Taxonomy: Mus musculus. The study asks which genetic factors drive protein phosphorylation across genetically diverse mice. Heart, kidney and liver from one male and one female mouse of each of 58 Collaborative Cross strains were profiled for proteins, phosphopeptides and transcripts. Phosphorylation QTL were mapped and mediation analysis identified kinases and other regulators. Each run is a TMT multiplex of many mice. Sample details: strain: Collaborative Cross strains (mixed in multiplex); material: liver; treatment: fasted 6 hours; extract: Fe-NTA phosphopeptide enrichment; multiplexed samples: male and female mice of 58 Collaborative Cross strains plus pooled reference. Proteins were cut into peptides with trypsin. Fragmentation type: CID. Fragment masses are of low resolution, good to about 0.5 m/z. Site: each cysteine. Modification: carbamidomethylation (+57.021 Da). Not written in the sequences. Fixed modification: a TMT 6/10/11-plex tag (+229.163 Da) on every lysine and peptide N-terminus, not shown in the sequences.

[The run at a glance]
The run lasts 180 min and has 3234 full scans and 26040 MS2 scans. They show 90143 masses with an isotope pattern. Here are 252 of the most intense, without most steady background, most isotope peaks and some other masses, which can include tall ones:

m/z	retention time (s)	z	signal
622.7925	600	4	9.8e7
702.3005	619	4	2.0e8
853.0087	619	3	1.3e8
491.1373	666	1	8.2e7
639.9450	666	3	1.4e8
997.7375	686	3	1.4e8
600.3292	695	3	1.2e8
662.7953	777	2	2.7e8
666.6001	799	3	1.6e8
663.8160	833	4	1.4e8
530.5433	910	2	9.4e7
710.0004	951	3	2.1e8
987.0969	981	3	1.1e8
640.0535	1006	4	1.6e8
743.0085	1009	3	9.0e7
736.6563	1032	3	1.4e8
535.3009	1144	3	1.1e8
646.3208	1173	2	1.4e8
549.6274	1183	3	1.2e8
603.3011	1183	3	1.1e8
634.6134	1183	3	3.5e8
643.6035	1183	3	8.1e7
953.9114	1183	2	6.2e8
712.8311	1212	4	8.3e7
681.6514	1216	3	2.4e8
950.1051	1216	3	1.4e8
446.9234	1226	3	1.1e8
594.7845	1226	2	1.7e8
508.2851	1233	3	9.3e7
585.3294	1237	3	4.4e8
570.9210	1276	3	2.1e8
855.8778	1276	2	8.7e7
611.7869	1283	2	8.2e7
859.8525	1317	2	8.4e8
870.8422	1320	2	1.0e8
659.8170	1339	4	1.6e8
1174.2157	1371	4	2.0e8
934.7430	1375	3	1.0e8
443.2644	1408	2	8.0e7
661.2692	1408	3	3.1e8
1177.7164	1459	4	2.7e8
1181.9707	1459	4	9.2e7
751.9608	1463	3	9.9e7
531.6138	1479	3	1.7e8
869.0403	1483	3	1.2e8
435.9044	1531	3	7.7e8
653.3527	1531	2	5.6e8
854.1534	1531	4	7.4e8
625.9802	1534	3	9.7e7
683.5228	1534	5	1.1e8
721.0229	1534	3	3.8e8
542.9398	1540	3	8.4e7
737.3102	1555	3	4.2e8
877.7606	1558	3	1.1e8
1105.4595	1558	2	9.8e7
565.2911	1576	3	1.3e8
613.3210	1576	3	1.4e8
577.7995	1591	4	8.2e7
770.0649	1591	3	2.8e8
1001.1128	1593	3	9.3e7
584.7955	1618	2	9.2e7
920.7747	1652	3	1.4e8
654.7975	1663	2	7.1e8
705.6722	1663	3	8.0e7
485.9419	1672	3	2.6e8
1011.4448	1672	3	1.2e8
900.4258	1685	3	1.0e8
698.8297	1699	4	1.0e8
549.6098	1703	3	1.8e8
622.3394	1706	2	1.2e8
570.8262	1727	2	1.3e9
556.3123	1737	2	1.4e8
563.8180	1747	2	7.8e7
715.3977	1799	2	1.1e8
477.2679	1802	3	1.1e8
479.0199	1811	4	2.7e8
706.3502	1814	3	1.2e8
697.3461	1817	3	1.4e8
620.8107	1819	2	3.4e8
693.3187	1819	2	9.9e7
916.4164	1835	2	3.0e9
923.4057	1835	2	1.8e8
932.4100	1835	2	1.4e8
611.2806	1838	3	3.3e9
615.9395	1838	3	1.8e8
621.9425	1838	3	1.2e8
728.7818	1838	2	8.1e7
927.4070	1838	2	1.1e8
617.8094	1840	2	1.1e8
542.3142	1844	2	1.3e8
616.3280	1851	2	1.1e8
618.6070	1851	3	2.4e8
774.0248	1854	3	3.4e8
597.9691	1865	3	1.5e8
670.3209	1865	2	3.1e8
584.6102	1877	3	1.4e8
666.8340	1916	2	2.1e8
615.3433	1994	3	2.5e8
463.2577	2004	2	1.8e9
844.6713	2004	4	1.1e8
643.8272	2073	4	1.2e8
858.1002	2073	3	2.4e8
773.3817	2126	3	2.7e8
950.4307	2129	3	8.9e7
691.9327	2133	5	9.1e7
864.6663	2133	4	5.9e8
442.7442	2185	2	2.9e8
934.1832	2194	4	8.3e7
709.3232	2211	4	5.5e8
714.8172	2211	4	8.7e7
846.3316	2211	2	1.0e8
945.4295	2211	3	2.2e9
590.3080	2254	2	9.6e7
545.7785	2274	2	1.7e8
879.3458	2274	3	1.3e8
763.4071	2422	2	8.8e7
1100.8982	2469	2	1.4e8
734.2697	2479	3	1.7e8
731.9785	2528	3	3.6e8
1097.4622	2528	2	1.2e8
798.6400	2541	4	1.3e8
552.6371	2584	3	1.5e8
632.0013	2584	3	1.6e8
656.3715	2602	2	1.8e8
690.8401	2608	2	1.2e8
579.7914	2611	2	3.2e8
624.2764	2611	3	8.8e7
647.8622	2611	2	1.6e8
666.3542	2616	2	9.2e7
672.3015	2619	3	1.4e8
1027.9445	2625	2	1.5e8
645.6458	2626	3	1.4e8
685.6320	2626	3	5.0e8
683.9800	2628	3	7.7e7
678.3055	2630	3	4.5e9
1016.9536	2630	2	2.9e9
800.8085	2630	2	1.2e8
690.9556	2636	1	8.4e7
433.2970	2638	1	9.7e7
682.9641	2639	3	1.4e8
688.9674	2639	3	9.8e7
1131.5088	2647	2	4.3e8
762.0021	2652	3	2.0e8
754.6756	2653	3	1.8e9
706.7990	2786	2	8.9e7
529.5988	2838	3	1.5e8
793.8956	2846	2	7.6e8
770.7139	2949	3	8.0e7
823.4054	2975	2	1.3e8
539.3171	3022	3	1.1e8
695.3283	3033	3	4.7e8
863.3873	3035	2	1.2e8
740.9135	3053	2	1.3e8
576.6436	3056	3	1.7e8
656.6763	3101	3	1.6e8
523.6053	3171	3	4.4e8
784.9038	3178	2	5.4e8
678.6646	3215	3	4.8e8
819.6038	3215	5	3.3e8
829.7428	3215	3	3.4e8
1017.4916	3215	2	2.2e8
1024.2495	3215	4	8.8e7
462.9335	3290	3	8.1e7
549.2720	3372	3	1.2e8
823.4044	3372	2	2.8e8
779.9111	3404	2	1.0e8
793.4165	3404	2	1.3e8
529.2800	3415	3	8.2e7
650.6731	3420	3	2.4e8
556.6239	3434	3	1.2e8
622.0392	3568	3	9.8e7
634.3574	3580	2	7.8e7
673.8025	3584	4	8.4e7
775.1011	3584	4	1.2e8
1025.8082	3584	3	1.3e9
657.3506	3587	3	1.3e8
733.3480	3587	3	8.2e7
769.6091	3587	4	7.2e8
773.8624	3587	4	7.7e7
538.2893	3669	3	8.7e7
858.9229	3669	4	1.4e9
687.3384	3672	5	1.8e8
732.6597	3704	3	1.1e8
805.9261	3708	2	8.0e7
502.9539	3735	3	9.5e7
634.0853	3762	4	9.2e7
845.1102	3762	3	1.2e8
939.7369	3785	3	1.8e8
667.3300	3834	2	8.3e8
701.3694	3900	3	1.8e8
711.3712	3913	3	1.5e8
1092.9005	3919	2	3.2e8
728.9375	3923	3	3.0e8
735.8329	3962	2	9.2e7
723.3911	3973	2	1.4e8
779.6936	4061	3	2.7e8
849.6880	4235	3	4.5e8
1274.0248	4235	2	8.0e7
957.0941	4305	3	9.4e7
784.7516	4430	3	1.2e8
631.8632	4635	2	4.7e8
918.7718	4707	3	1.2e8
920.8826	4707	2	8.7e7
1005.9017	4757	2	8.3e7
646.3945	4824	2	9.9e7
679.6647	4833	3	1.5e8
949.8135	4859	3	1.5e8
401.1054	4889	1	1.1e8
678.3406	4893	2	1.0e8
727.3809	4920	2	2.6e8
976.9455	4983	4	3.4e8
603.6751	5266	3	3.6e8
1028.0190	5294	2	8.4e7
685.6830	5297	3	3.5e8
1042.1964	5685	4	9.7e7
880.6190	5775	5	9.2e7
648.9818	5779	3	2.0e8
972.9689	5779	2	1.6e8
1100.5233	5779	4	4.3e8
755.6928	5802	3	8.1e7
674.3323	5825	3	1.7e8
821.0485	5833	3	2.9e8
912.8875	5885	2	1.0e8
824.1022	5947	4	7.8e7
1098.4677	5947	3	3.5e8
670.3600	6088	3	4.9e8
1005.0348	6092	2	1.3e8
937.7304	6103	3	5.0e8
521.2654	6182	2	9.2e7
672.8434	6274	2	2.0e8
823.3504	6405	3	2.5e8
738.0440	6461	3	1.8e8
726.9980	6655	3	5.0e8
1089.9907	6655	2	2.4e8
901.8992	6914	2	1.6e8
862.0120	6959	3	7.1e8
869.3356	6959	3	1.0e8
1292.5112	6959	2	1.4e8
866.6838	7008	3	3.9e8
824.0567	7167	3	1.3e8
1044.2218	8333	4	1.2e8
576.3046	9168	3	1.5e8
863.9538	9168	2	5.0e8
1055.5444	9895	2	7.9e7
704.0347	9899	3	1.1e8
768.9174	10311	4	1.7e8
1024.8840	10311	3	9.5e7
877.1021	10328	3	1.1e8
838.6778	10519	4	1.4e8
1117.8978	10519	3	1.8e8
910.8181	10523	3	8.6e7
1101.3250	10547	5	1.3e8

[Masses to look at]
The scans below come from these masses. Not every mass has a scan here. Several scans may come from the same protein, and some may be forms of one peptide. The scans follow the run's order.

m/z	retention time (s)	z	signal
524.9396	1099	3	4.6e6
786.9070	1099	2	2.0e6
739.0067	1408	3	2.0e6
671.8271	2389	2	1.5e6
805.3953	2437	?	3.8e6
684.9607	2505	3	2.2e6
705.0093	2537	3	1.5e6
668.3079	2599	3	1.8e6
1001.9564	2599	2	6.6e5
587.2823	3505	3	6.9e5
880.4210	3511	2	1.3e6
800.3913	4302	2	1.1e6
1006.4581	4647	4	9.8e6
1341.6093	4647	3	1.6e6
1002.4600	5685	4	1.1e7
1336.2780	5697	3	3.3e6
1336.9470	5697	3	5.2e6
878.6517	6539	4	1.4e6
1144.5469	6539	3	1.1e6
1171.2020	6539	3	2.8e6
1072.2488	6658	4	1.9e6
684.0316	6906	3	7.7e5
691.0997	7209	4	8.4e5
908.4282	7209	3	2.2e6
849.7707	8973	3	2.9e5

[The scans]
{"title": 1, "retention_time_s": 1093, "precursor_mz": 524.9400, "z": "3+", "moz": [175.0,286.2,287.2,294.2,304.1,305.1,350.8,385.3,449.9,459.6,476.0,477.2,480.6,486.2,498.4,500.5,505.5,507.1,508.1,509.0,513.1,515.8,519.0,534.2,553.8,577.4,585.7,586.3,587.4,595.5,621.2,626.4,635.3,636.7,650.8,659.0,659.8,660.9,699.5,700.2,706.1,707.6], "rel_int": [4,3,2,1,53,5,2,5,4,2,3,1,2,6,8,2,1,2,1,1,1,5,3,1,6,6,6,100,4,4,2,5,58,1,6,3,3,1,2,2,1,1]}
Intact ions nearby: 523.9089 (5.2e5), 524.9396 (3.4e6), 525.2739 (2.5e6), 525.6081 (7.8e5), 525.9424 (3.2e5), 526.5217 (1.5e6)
Interpreted peaks: 175.0 [y1], 304.1 [y2], 385.3 [b3-H3PO4²⁺], 449.9 [b4-H3PO4²⁺], 498.4 [b4²⁺], 577.4 [y5], 586.3 [b7-H3PO4²⁺], 635.3 [b7²⁺], 650.8 [b8-H3PO4²⁺]
Call: KLS(+79.97)EASDER
Confidence: 99%
From: Protein FAM91A1 (Fam91a1, Q3UVG3)

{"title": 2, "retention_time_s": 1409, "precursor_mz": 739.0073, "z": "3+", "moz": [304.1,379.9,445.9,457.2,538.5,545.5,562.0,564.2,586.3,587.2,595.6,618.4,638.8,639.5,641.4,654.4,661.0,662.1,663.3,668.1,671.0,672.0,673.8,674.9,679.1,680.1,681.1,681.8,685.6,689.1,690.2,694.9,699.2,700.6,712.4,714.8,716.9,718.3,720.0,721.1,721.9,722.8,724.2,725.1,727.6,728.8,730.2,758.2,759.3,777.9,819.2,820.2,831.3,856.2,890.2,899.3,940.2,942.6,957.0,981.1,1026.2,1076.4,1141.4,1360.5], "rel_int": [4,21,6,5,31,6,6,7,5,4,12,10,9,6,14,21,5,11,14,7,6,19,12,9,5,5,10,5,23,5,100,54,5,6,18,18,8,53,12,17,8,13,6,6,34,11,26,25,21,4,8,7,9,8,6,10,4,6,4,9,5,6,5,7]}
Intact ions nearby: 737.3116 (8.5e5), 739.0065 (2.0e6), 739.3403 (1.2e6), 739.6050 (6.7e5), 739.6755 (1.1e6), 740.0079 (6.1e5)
Interpreted peaks: 304.1 [y2], 379.9 [y6²⁺], 538.5 [b9²⁺], 586.3 [b10-H2O²⁺], 595.6 [b10²⁺], 638.8 [b11²⁺], 654.4 [y11-H2O²⁺], 663.3 [y11²⁺], 690.2 [y12-H2O²⁺ or y12-NH3²⁺], 728.8 [b13-H3PO4²⁺], 758.2 [y6]
Call: M(+15.99)SQGAVANANST(+79.97)PPPYER
Confidence: 70%
Competing matches: M(+15.99)SQGAVANANS(+79.97)TPPPYER (confidence 10%)
From: RNA-binding protein 14 (Rbm14, Q8C2Q3), if the peptide is right

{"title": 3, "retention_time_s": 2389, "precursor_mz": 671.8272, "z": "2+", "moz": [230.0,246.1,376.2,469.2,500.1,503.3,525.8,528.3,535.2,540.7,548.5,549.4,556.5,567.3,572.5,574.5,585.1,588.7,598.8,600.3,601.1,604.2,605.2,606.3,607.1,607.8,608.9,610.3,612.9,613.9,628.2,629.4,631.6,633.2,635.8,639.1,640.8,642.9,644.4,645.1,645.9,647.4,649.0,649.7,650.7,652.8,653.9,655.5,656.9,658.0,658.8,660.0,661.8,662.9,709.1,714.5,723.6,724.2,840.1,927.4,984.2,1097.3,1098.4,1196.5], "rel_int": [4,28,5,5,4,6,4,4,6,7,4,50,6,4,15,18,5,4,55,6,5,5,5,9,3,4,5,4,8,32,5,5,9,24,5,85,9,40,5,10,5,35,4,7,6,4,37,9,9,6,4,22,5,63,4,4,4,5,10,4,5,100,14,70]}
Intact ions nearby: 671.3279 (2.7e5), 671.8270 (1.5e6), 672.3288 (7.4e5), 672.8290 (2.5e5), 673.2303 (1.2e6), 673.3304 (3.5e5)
Interpreted peaks: 246.1 [y2], 503.3 [y5], 528.3 [b3-H3PO4], 600.3 [y6-H2O], 662.9 [p-H2O²⁺], 840.1 [b5], 927.4 [b6], 984.2 [b7], 1097.3 [b8], 1196.5 [b9]
Call: QTS(+79.97)VDSGIVQ
Confidence: 55%
Competing matches: QT(+79.97)SVDSGIVQ (confidence 20%); QTSVDS(+79.97)GIVQ (confidence 20%)
From: Dedicator of cytokinesis protein 1 (Dock1, Q8BUR4)

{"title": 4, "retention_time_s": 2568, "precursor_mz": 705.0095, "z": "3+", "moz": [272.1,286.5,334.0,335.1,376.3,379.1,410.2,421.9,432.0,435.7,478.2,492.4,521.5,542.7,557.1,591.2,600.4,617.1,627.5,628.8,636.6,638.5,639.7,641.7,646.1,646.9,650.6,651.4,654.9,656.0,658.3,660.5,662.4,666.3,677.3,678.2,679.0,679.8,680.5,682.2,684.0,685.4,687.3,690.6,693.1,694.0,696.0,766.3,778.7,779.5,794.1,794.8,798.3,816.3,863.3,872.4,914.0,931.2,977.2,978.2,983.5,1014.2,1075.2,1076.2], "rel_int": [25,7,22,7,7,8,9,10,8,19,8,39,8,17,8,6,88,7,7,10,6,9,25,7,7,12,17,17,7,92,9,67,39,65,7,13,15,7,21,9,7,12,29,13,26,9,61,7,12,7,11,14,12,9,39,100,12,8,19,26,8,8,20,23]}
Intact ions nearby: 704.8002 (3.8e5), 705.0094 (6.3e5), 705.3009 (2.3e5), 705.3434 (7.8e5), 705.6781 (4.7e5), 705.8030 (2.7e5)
Interpreted peaks: 272.1 [y2], 435.7 [b6²⁺], 492.4 [b7²⁺], 542.7 [b8²⁺], 600.4 [b9²⁺], 658.3 [y6-H3PO4], 679.0 [y12²⁺], 794.8 [b13²⁺], 872.4 [b15-H3PO4²⁺], 983.5 [b7]
Call: RADANLLTDTGTESS(+79.97)PR
Confidence: 95%
From: Exosome complex component RRP46 (Exosc5, Q9CRA8)

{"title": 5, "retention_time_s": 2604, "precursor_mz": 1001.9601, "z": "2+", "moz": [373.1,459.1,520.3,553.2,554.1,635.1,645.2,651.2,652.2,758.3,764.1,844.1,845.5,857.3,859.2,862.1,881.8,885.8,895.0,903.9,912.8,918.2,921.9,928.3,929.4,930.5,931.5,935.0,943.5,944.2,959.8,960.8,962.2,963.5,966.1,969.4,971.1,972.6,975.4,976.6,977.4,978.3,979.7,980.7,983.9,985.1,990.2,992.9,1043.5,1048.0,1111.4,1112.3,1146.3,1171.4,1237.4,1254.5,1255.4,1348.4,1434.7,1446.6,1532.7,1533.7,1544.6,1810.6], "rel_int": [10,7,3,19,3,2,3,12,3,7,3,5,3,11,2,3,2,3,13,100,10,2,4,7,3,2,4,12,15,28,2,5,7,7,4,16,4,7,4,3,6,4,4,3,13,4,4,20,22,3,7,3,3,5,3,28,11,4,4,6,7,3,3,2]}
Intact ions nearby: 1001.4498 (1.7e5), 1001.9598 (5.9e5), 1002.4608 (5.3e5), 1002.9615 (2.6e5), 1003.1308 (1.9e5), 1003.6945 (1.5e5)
Interpreted peaks: 373.1 [y3], 459.1 [b2], 553.2 [y5-H3PO4], 554.1 [y4], 645.2 [b4], 651.2 [y5], 652.2 [y5 13C], 758.3 [b5], 857.3 [b6], 928.3 [b7], 929.4 [b7 13C], 977.4 [y8-H3PO4], 978.3 [y8-H3PO4 13C], 992.9 [p-H2O²⁺], 1043.5 [b8], 1146.3 [y9], 1171.4 [b9], 1254.5 [b10-H3PO4], 1255.4 [b10-H3PO4 13C], 1446.6 [y13-H3PO4], 1532.7 [b12-H3PO4], 1533.7 [b12-H3PO4 13C], 1544.6 [y13], 1810.6 [b14-H2O]
Call: NDSVIVADQT(+79.97)PT(+79.97)PTR
Confidence: 95%
From: Cyclic AMP-dependent transcription factor ATF-2 (Atf2, P16951)

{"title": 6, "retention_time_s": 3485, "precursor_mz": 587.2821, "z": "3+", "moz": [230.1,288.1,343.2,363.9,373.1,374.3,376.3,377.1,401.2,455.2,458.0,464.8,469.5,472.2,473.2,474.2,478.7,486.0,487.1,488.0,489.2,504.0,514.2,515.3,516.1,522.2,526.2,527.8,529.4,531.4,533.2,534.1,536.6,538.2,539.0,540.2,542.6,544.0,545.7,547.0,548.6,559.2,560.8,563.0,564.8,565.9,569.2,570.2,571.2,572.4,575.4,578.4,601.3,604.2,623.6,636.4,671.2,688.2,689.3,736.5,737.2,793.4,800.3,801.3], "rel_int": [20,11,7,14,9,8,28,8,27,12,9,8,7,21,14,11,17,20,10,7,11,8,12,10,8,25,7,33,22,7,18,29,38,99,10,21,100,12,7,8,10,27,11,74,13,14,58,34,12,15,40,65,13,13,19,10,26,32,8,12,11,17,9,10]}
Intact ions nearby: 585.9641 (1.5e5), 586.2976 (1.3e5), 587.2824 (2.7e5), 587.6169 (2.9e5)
Interpreted peaks: 288.1 [y2], 401.2 [y3], 472.2 [b7²⁺], 514.2 [y4], 527.8 [b8-H2O²⁺], 531.4 [b9-H3PO4²⁺], 536.6 [b8²⁺], 601.3 [y5], 737.2 [b12²⁺ or y13²⁺], 793.4 [b13²⁺]
Call: GGDTS(+79.97)DTESSIIIR
Confidence: 55%
Competing matches: GGDT(+79.97)SDTESSIIIR (confidence 30%); GGDTSDT(+79.97)ESSIIIR (confidence 5%)
From: Nuclear autoantigen Sp-100 (Sp100, O35892)

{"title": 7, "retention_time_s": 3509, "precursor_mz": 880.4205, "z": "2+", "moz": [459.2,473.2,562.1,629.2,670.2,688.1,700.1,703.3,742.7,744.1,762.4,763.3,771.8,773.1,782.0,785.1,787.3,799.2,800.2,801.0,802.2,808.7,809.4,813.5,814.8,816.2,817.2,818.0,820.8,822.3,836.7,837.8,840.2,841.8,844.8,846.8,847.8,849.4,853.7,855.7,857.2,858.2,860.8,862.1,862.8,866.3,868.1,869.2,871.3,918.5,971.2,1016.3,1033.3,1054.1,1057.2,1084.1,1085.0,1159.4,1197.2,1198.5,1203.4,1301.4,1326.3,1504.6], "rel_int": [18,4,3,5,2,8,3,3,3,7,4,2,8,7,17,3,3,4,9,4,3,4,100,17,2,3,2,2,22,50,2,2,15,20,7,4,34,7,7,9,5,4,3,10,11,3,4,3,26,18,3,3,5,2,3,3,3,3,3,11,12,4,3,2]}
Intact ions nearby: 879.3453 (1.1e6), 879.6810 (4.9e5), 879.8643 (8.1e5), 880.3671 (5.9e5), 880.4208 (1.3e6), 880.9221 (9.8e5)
Interpreted peaks: 459.2 [b3], 629.2 [b5-H3PO4], 871.3 [p-H2O²⁺], 918.5 [y8], 1159.4 [b9], 1203.4 [y11-H3PO4]
Call: GGDTS(+79.97)DTESSIIIR
Confidence: 75%
Competing matches: GGDT(+79.97)SDTESSIIIR (confidence 15%)
From: Nuclear autoantigen Sp-100 (Sp100, O35892)

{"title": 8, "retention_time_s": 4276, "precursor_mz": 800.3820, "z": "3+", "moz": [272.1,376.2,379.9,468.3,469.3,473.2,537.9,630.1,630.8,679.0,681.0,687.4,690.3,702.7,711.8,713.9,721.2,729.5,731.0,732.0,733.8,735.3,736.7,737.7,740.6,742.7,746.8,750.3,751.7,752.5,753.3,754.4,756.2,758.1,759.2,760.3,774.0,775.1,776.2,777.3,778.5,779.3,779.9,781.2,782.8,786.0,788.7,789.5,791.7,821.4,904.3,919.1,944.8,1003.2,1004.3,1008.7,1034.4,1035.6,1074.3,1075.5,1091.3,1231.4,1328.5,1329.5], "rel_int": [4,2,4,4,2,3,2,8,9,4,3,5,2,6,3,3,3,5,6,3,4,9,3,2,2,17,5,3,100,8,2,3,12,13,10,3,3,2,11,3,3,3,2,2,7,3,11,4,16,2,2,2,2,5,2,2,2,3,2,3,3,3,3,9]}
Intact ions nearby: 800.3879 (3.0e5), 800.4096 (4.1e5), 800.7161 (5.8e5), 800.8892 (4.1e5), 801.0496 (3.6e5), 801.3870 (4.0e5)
Interpreted peaks: 630.8 [b11²⁺], 735.3 [y14-H3PO4²⁺], 758.1 [y6], 776.2 [b5], 777.3 [b5 13C], 904.3 [b7], 1003.2 [b8], 1004.3 [b8 13C], 1074.3 [b9]
Call: LSMSQGAVANANST(+79.97)PPPYER
Confidence: 65%
Competing matches: LSMSQGAVANANS(+79.97)TPPPYER (confidence 5%)
From: RNA-binding protein 14 (Rbm14, Q8C2Q3), if the peptide is right

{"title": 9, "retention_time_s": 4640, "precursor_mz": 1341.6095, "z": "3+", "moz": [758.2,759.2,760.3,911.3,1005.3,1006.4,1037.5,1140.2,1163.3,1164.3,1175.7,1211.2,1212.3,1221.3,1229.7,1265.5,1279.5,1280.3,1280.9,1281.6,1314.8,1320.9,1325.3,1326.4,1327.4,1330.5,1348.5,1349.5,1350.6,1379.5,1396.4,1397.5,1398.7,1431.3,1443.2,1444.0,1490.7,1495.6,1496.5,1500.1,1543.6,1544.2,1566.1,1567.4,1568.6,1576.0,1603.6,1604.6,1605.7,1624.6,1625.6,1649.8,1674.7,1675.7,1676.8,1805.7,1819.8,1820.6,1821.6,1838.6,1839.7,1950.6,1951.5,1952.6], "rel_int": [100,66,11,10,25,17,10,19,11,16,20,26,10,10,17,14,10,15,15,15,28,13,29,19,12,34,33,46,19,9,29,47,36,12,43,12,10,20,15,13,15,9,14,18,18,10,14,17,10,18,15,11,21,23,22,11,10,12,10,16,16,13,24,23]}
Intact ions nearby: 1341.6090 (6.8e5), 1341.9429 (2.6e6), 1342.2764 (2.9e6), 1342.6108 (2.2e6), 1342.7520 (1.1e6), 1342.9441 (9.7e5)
Interpreted peaks: 758.2 [y6], 1005.3 [b8], 1006.4 [b8 13C], 1140.2 [y9], 1163.3 [b10], 1325.3 [y11], 1326.4 [y11 13C], 1330.5 [b12-H2O], 1348.5 [b12], 1349.5 [b26²⁺], 1396.4 [y12], 1397.5 [y13-H3PO4 or b27-H2O²⁺], 1495.6 [y13], 1496.5 [y13 13C], 1603.6 [b15], 1604.6 [b15 13C], 1674.7 [b16], 1675.7 [b16 13C], 1819.8 [y36-H3PO4²⁺ or b17-H2O], 1820.6 [b17-NH3 or y17-H2O], 1838.6 [y17], 1839.7 [y17 13C]
Call: GQPGSAYDGTGQPSAAYLSM(+15.99)SQGAVANANST(+79.97)PPPYER
Confidence: 55%
Competing matches: GQPGSAYDGTGQPSAAYLSM(+15.99)SQGAVANANS(+79.97)TPPPYER (confidence 30%)
From: RNA-binding protein 14 (Rbm14, Q8C2Q3)

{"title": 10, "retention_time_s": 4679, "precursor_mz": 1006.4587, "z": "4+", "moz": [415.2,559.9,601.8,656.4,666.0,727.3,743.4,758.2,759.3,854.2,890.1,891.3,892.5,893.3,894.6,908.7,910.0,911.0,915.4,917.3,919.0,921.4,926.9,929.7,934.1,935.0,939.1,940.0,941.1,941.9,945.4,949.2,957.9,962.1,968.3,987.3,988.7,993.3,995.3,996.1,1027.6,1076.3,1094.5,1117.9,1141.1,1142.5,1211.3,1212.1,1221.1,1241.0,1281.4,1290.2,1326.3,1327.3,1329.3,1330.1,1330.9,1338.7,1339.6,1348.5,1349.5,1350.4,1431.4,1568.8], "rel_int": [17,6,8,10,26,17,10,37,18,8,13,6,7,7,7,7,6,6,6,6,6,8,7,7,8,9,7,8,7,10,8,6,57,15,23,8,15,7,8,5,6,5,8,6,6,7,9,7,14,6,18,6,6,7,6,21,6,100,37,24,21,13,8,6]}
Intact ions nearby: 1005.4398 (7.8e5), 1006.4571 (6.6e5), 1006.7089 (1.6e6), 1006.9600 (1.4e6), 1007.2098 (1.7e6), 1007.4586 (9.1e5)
Interpreted peaks: 415.2 [b2], 656.4 [b5], 727.3 [b6], 758.2 [y6], 759.3 [y6 13C], 890.1 [b7], 921.4 [y7-H2O], 939.1 [y7], 987.3 [b8-H2O], 993.3 [y18²⁺], 1211.3 [y10], 1212.1 [y10 13C], 1348.5 [b12]
Call: GQPGSAYDGTGQPSAAYLSM(+15.99)SQGAVANANST(+79.97)PPPYER
Confidence: 75%
Competing matches: GQPGSAYDGTGQPSAAYLSM(+15.99)SQGAVANANS(+79.97)TPPPYER (confidence 15%)
From: RNA-binding protein 14 (Rbm14, Q8C2Q3)

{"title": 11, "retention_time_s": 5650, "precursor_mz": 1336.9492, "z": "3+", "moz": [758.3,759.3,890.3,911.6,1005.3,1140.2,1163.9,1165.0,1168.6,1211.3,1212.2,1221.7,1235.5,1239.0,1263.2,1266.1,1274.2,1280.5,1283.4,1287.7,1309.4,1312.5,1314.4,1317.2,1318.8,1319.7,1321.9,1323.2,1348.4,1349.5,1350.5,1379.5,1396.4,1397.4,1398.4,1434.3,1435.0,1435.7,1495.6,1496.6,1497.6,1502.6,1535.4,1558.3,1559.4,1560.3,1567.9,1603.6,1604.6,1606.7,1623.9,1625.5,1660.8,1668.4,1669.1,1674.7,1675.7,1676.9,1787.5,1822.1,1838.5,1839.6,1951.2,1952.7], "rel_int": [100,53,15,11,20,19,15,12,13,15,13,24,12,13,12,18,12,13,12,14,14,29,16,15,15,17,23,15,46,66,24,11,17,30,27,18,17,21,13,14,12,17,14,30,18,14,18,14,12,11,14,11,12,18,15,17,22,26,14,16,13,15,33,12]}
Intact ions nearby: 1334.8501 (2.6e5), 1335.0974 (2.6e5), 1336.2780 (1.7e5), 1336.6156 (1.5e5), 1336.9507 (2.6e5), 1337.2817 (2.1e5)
Interpreted peaks: 758.3 [y6], 759.3 [y6 13C], 890.3 [b7], 1005.3 [b8], 1211.3 [y10], 1212.2 [y10 13C], 1348.4 [b12], 1396.4 [y12], 1434.3 [b28²⁺], 1495.6 [y13], 1496.6 [y13 13C], 1603.6 [b15], 1604.6 [b15 13C], 1674.7 [b16], 1838.5 [y17], 1839.6 [y17 13C], 1952.7 [y18-NH3]
Call: GQPGSAYDGTGQPSAAYLSMSQGAVANANST(+79.97)PPPYER via the M+2 peak
Confidence: 50%
Competing matches: GQPGSAYDGTGQPSAAYLSMSQGAVANANS(+79.97)TPPPYER via the M+2 peak (confidence 35%)
From: RNA-binding protein 14 (Rbm14, Q8C2Q3)

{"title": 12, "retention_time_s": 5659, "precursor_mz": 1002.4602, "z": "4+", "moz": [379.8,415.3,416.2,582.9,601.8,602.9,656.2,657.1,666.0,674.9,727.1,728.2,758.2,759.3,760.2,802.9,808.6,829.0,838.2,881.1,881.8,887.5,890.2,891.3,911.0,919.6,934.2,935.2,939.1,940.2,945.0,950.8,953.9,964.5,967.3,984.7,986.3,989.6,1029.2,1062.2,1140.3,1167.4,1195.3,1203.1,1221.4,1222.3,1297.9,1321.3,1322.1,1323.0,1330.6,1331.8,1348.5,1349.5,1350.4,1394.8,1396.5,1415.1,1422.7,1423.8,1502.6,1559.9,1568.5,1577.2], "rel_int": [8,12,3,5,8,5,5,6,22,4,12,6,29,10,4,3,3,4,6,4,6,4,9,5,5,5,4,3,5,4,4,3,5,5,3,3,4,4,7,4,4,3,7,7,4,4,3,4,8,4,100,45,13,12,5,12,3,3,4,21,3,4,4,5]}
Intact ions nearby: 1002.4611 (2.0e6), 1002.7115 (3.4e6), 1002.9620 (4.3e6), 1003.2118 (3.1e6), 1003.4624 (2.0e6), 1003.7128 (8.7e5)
Interpreted peaks: 415.3 [b2], 416.2 [b2 13C], 656.2 [b5], 727.1 [b6], 728.2 [b6 13C], 758.2 [y6], 759.3 [y6 13C], 890.2 [b7], 891.3 [b7 13C], 1140.3 [y9], 1348.5 [b12], 1349.5 [b12 13C], 1396.5 [y12], 1422.7 [y27²⁺]
Call: GQPGSAYDGTGQPSAAYLSMSQGAVANANST(+79.97)PPPYER
Confidence: 70%
Competing matches: GQPGSAYDGTGQPSAAYLSMSQGAVANANS(+79.97)TPPPYER (confidence 15%)
From: RNA-binding protein 14 (Rbm14, Q8C2Q3)

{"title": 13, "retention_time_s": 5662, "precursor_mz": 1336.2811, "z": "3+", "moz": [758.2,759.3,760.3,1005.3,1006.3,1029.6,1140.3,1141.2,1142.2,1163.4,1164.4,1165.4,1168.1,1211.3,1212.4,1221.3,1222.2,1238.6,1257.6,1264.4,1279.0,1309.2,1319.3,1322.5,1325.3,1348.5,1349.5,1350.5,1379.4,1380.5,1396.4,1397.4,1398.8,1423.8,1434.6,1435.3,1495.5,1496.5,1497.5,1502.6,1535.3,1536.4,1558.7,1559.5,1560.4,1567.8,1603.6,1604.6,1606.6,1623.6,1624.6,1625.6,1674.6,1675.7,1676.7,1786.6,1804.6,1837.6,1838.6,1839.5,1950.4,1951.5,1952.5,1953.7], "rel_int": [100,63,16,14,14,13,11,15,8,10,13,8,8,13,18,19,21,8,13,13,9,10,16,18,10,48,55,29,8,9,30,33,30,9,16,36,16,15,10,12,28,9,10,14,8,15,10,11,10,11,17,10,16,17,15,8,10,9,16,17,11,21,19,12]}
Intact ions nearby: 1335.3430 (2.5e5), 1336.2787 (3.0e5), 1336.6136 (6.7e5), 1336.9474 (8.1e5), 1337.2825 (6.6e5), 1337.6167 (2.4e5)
Interpreted peaks: 758.2 [y6], 759.3 [y6 13C], 1005.3 [b8], 1140.3 [y9], 1163.4 [b10], 1211.3 [y10], 1325.3 [y11], 1348.5 [b12], 1379.4 [y12-NH3], 1380.5 [y12-NH3 13C], 1396.4 [y12], 1397.4 [y13-H3PO4], 1398.8 [b27²⁺], 1434.6 [b28²⁺], 1495.5 [y13], 1496.5 [y13 13C], 1603.6 [b15], 1604.6 [b15 13C], 1623.6 [y15], 1624.6 [b32-H3PO4²⁺], 1674.6 [b16], 1675.7 [b16 13C], 1837.6 [b17], 1838.6 [y17], 1839.5 [y17 13C]
Call: GQPGSAYDGTGQPSAAYLSMSQGAVANANST(+79.97)PPPYER
Confidence: 55%
Competing matches: GQPGSAYDGTGQPSAAYLSMSQGAVANANS(+79.97)TPPPYER (confidence 35%)
From: RNA-binding protein 14 (Rbm14, Q8C2Q3)

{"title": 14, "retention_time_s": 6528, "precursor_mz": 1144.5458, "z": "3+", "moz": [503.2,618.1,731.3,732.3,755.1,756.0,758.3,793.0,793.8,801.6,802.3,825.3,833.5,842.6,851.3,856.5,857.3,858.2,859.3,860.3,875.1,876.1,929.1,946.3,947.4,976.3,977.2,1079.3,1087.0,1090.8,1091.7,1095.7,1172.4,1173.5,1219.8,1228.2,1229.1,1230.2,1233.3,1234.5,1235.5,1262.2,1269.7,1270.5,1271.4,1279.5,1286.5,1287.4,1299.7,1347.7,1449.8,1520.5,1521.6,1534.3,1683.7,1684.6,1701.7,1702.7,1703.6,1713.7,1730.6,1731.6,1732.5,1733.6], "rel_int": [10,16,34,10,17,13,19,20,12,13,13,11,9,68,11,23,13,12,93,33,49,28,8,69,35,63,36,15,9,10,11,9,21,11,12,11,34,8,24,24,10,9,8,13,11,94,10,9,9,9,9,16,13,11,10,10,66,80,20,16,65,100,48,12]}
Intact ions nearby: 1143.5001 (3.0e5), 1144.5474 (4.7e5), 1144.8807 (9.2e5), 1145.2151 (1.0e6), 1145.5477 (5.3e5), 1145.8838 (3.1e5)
Interpreted peaks: 503.2 [b3], 618.1 [b4], 731.3 [b5], 732.3 [b5 13C], 842.6 [b15-H2O²⁺], 851.3 [b15²⁺], 859.3 [b6], 860.3 [b6 13C], 875.1 [y8], 876.1 [y8 13C], 946.3 [b7], 947.4 [b7 13C], 976.3 [y9], 977.2 [y9 13C], 1172.4 [b9], 1173.5 [b9 13C], 1229.1 [b22²⁺], 1233.3 [y11], 1279.5 [b23²⁺], 1286.5 [b11], 1287.4 [b11 13C], 1520.5 [y14], 1521.6 [y14 13C], 1701.7 [b15], 1702.7 [b15 13C], 1730.6 [y16]
Call: SSVDIQSPEGGDNSVPLSSIEQTPNEESSNV
Confidence: 90%
From: Glycophorin-A (Gypa, P14220)

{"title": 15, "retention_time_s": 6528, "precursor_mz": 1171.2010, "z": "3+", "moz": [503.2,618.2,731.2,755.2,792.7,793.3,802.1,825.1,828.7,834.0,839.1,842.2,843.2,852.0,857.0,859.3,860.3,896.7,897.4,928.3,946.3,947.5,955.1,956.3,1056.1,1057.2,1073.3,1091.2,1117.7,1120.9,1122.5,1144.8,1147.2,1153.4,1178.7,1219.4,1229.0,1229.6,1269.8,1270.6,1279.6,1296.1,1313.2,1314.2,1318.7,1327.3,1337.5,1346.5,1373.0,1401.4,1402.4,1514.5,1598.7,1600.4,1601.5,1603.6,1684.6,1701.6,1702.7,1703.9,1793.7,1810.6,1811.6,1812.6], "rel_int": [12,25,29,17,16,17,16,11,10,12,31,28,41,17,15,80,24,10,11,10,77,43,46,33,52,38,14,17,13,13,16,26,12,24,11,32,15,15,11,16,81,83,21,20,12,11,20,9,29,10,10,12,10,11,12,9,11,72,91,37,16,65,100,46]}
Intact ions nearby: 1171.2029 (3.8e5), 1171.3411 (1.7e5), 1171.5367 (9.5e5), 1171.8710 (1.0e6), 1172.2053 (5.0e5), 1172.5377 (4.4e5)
Interpreted peaks: 503.2 [b3], 618.2 [b4], 731.2 [b5], 842.2 [b15-H2O²⁺ or b6-NH3], 859.3 [b6], 860.3 [b6 13C], 928.3 [b7-H2O], 946.3 [b7], 955.1 [y8], 956.3 [b17²⁺], 1056.1 [y9], 1057.2 [y9 13C], 1219.4 [b22-H2O²⁺], 1229.0 [b22²⁺], 1279.6 [b23²⁺], 1313.2 [y11], 1314.2 [y11 13C], 1318.7 [b24-H2O²⁺], 1401.4 [b12], 1402.4 [b12 13C], 1600.4 [y14], 1601.5 [y14 13C], 1684.6 [b15-NH3], 1701.6 [b15], 1702.7 [b15 13C], 1810.6 [y16]
Call: SSVDIQSPEGGDNSVPLSSIEQTPNEESS(+79.97)NV
Confidence: 45%
Competing matches: SSVDIQSPEGGDNSVPLSSIEQTPNEES(+79.97)SNV (confidence 40%)
From: Glycophorin-A (Gypa, P14220)

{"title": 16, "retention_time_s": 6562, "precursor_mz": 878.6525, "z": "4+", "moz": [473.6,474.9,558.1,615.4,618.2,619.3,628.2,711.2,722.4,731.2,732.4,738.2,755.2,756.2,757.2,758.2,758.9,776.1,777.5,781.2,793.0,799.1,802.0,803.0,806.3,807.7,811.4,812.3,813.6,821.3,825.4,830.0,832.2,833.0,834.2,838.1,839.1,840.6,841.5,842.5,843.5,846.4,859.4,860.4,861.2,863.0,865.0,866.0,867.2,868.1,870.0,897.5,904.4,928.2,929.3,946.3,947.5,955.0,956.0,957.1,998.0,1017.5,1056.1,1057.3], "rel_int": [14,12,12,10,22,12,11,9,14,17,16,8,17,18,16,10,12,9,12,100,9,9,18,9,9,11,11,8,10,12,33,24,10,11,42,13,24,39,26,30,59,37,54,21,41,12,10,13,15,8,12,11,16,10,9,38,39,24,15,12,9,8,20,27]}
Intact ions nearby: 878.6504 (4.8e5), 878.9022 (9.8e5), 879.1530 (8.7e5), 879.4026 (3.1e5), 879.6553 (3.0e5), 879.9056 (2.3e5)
Interpreted peaks: 618.2 [b4], 619.3 [b4 13C], 731.2 [b5], 842.5 [b15-H2O²⁺], 859.4 [b6], 860.4 [b6 13C], 946.3 [b7], 947.5 [b17-H2O²⁺], 955.0 [y8], 956.0 [y8 13C], 1056.1 [y9]
Call: SSVDIQSPEGGDNSVPLSSIEQTPNEESS(+79.97)NV
Confidence: 20%
Competing matches: SSVDIQSPEGGDNSVPLSSIEQTPNEES(+79.97)SNV (confidence 15%); SSVDIQSPEGGDNSVPLSSIEQT(+79.97)PNEESSNV (confidence 15%)
From: Glycophorin-A (Gypa, P14220), if the peptide is right

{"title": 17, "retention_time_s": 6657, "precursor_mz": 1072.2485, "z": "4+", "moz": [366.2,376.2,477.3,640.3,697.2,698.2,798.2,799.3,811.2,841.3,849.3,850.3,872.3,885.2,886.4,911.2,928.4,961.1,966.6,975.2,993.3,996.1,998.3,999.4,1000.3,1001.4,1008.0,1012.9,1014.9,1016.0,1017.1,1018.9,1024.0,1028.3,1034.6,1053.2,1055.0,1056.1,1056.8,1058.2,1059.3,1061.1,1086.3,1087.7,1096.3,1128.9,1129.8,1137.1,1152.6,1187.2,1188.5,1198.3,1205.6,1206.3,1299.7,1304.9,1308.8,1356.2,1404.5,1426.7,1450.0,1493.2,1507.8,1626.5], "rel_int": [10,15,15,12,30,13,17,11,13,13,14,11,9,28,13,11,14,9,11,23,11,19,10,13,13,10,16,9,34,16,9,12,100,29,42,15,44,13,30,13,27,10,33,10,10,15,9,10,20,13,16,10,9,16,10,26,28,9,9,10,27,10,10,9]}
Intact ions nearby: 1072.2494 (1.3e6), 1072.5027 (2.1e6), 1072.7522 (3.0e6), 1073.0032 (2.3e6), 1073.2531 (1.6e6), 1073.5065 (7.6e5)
Interpreted peaks: 376.2 [y1], 477.3 [y2], 640.3 [y3], 697.2 [y4], 698.2 [y4 13C], 798.2 [y5], 841.3 [b6], 885.2 [y6], 928.4 [b7], 998.3 [y7], 1014.9 [b17²⁺], 1137.1 [b19²⁺]
Call: SPVQEASS(+79.97)ATDTDTNSQEDPADTASVSSLSLSTGYTK
Confidence: 15%
Competing matches: SPVQEASSATDT(+79.97)DTNSQEDPADTASVSSLSLSTGYTK (confidence 15%); SPVQEASSATDTDTNS(+79.97)QEDPADTASVSSLSLSTGYTK (confidence 10%); SPVQEASSAT(+79.97)DTDTNSQEDPADTASVSSLSLSTGYTK (confidence 10%)
From: Protein FAM91A1 (Fam91a1, Q3UVG3), if the peptide is right

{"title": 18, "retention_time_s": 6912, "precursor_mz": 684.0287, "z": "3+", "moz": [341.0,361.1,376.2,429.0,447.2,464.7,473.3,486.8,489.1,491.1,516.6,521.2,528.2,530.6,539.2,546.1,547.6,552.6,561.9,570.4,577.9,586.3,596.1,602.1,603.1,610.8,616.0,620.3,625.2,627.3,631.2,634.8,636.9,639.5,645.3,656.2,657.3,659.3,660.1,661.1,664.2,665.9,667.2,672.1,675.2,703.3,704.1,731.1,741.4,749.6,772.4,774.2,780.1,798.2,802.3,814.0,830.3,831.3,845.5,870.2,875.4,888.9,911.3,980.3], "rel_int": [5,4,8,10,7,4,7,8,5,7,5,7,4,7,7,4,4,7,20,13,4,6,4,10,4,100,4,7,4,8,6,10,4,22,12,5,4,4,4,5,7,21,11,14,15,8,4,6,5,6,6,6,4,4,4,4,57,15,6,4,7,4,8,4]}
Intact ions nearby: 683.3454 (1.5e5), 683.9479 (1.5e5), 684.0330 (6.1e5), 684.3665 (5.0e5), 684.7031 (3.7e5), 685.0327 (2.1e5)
Interpreted peaks: 361.1 [b1], 376.2 [y1], 447.2 [y2], 561.9 [y9-H3PO4²⁺ or y8²⁺], 610.8 [y9²⁺], 645.3 [b9²⁺], 675.2 [y11-H3PO4²⁺], 830.3 [b5], 831.3 [b5 13C]
Call: MEIQVPPS(+79.97)PTDVAK
Confidence: 95%
Competing matches: MEIQVPPSPT(+79.97)DVAK (confidence 5%)
From: Rho GTPase-activating protein 21 (Arhgap21, Q6DFV3)

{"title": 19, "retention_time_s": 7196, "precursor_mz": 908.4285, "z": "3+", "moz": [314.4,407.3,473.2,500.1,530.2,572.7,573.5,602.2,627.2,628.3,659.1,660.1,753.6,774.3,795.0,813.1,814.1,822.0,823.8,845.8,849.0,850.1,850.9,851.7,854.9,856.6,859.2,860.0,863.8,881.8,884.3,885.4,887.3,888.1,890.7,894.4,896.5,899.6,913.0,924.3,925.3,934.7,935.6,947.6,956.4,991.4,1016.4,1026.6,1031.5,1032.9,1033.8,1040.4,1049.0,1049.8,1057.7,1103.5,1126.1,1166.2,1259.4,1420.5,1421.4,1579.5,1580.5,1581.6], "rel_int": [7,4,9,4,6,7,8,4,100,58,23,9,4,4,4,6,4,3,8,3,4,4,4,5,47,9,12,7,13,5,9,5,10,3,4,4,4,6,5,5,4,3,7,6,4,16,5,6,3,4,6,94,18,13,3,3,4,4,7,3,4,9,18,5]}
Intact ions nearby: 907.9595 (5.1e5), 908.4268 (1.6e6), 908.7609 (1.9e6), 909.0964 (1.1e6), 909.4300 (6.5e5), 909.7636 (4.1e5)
Interpreted peaks: 314.4 [y4²⁺], 407.3 [y5²⁺], 473.2 [y2 or b2], 572.7 [y8²⁺], 627.2 [y4], 659.1 [b4 or b10-H2O²⁺], 851.7 [y13²⁺], 863.8 [b14-H3PO4²⁺], 924.3 [b7-H3PO4], 1032.9 [y16²⁺], 1040.4 [b16-H2O²⁺], 1579.5 [b12]
Call: DQGEPVS(+79.97)PSEDEPFSWPGPK
Confidence: 80%
Competing matches: DQGEPVSPS(+79.97)EDEPFSWPGPK (confidence 10%)
From: Rho GTPase-activating protein 21 (Arhgap21, Q6DFV3)

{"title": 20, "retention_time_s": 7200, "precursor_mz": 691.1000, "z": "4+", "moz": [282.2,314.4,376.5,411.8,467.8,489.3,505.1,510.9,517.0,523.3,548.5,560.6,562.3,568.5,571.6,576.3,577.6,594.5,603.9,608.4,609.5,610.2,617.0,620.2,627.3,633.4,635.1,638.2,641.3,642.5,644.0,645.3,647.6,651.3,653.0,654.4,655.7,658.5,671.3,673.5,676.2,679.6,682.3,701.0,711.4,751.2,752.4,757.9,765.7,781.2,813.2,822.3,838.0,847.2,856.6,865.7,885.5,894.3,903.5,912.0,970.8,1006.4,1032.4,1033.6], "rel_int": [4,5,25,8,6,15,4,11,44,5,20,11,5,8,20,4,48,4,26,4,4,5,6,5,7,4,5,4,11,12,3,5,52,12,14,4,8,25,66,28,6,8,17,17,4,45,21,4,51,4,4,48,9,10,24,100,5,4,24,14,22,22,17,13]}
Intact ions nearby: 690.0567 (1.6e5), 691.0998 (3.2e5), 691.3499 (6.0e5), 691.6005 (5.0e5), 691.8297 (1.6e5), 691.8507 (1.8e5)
Interpreted peaks: 467.8 [y9-H3PO4²⁺], 517.0 [y9²⁺], 651.3 [b10²⁺], 701.0 [b11²⁺], 751.2 [y6], 752.4 [y6 13C], 765.7 [b12²⁺], 822.3 [y7], 856.6 [b14-H2O²⁺], 865.7 [b14²⁺], 970.8 [b16²⁺], 1006.4 [b8-NH3 or b17²⁺], 1032.4 [y9]
Call: ADGPRPSLDYVELSPLAPSS(+79.97)PQR
Confidence: 75%
Competing matches: ADGPRPSLDYVELSPLAPS(+79.97)SPQR (confidence 15%)
From: TRIO and F-actin-binding protein (Triobp, Q99KW3)

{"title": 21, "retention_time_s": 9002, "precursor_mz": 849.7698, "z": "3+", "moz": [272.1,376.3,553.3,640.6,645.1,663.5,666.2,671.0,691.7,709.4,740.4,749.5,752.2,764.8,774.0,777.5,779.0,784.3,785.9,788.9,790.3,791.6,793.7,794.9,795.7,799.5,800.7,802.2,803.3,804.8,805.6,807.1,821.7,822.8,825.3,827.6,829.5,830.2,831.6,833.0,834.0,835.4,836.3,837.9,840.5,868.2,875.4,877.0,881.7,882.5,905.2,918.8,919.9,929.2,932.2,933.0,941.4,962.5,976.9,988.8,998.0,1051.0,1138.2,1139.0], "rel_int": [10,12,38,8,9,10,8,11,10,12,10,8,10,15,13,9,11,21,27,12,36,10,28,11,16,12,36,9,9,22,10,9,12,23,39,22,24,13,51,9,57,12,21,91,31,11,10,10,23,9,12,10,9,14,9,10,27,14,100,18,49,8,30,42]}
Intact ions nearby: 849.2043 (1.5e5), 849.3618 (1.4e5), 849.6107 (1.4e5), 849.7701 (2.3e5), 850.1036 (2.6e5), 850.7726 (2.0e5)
Interpreted peaks: 272.1 [y2], 553.3 [y5], 666.2 [y6], 691.7 [y13²⁺], 777.5 [y7-H2O], 825.3 [b6-H3PO4], 836.3 [b5], 877.0 [b14²⁺], 941.4 [b15²⁺], 976.9 [y18²⁺], 998.0 [b16²⁺], 1138.2 [b20-H3PO4²⁺], 1139.0 [b19²⁺]
Call: TS(+79.97)PQLSENLGTSDLELPAIPR
Confidence: 80%
From: Rho GTPase-activating protein 21 (Arhgap21, Q6DFV3), if the peptide is right

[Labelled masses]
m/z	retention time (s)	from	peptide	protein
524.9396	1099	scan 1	KLS(+79.97)EASDER	Fam91a1
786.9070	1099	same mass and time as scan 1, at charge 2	KLS(+79.97)EASDER	Fam91a1
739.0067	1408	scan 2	M(+15.99)SQGAVANANST(+79.97)PPPYER (uncertain)	Rbm14, if the peptide is right
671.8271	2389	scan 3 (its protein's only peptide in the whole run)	QTS(+79.97)VDSGIVQ (site uncertain)	Dock1 (rests on one peptide)
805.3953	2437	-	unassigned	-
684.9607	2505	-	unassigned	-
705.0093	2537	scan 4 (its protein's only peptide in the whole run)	RADANLLTDTGTESS(+79.97)PR	Exosc5 (rests on one peptide)
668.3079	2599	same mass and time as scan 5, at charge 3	NDSVIVADQT(+79.97)PT(+79.97)PTR	Atf2
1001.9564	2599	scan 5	NDSVIVADQT(+79.97)PT(+79.97)PTR	Atf2
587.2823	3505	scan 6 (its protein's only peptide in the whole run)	GGDTS(+79.97)DTESSIIIR (site uncertain)	Sp100 (rests on one peptide)
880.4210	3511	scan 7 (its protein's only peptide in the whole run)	GGDTS(+79.97)DTESSIIIR (site uncertain)	Sp100 (rests on one peptide)
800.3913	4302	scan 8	LSMSQGAVANANST(+79.97)PPPYER (uncertain)	Rbm14, if the peptide is right
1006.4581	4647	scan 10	GQPGSAYDGTGQPSAAYLSM(+15.99)SQGAVANANST(+79.97)PPPYER (site uncertain)	Rbm14
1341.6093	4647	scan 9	GQPGSAYDGTGQPSAAYLSM(+15.99)SQGAVANANST(+79.97)PPPYER (site uncertain)	Rbm14
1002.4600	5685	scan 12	GQPGSAYDGTGQPSAAYLSMSQGAVANANST(+79.97)PPPYER (site uncertain)	Rbm14
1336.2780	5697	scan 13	GQPGSAYDGTGQPSAAYLSMSQGAVANANST(+79.97)PPPYER (site uncertain)	Rbm14
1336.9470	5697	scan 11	GQPGSAYDGTGQPSAAYLSMSQGAVANANST(+79.97)PPPYER via the M+2 peak (site uncertain)	Rbm14
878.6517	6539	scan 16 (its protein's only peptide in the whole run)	SSVDIQSPEGGDNSVPLSSIEQTPNEESS(+79.97)NV (only a guess)	Gypa, if the peptide is right (rests on one peptide)
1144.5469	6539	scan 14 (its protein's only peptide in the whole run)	SSVDIQSPEGGDNSVPLSSIEQTPNEESSNV	Gypa (rests on one peptide)
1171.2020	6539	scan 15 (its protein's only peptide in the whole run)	SSVDIQSPEGGDNSVPLSSIEQTPNEESS(+79.97)NV (site uncertain)	Gypa (rests on one peptide)
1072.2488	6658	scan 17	SPVQEASS(+79.97)ATDTDTNSQEDPADTASVSSLSLSTGYTK (only a guess)	Fam91a1, if the peptide is right
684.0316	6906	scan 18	MEIQVPPS(+79.97)PTDVAK (site uncertain)	Arhgap21
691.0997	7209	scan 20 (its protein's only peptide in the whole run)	ADGPRPSLDYVELSPLAPSS(+79.97)PQR (site uncertain)	Triobp (rests on one peptide)
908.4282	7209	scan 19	DQGEPVS(+79.97)PSEDEPFSWPGPK (site uncertain)	Arhgap21
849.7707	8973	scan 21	TS(+79.97)PQLSENLGTSDLELPAIPR (uncertain)	Arhgap21, if the peptide is right

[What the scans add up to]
- Scans 18 and 19: 2 peptides of Rho GTPase-activating protein 21 (Arhgap21, Q6DFV3). These scans cover residues 36-55 and 242-255 of its 1945 residues. Scan 21 may belong here too.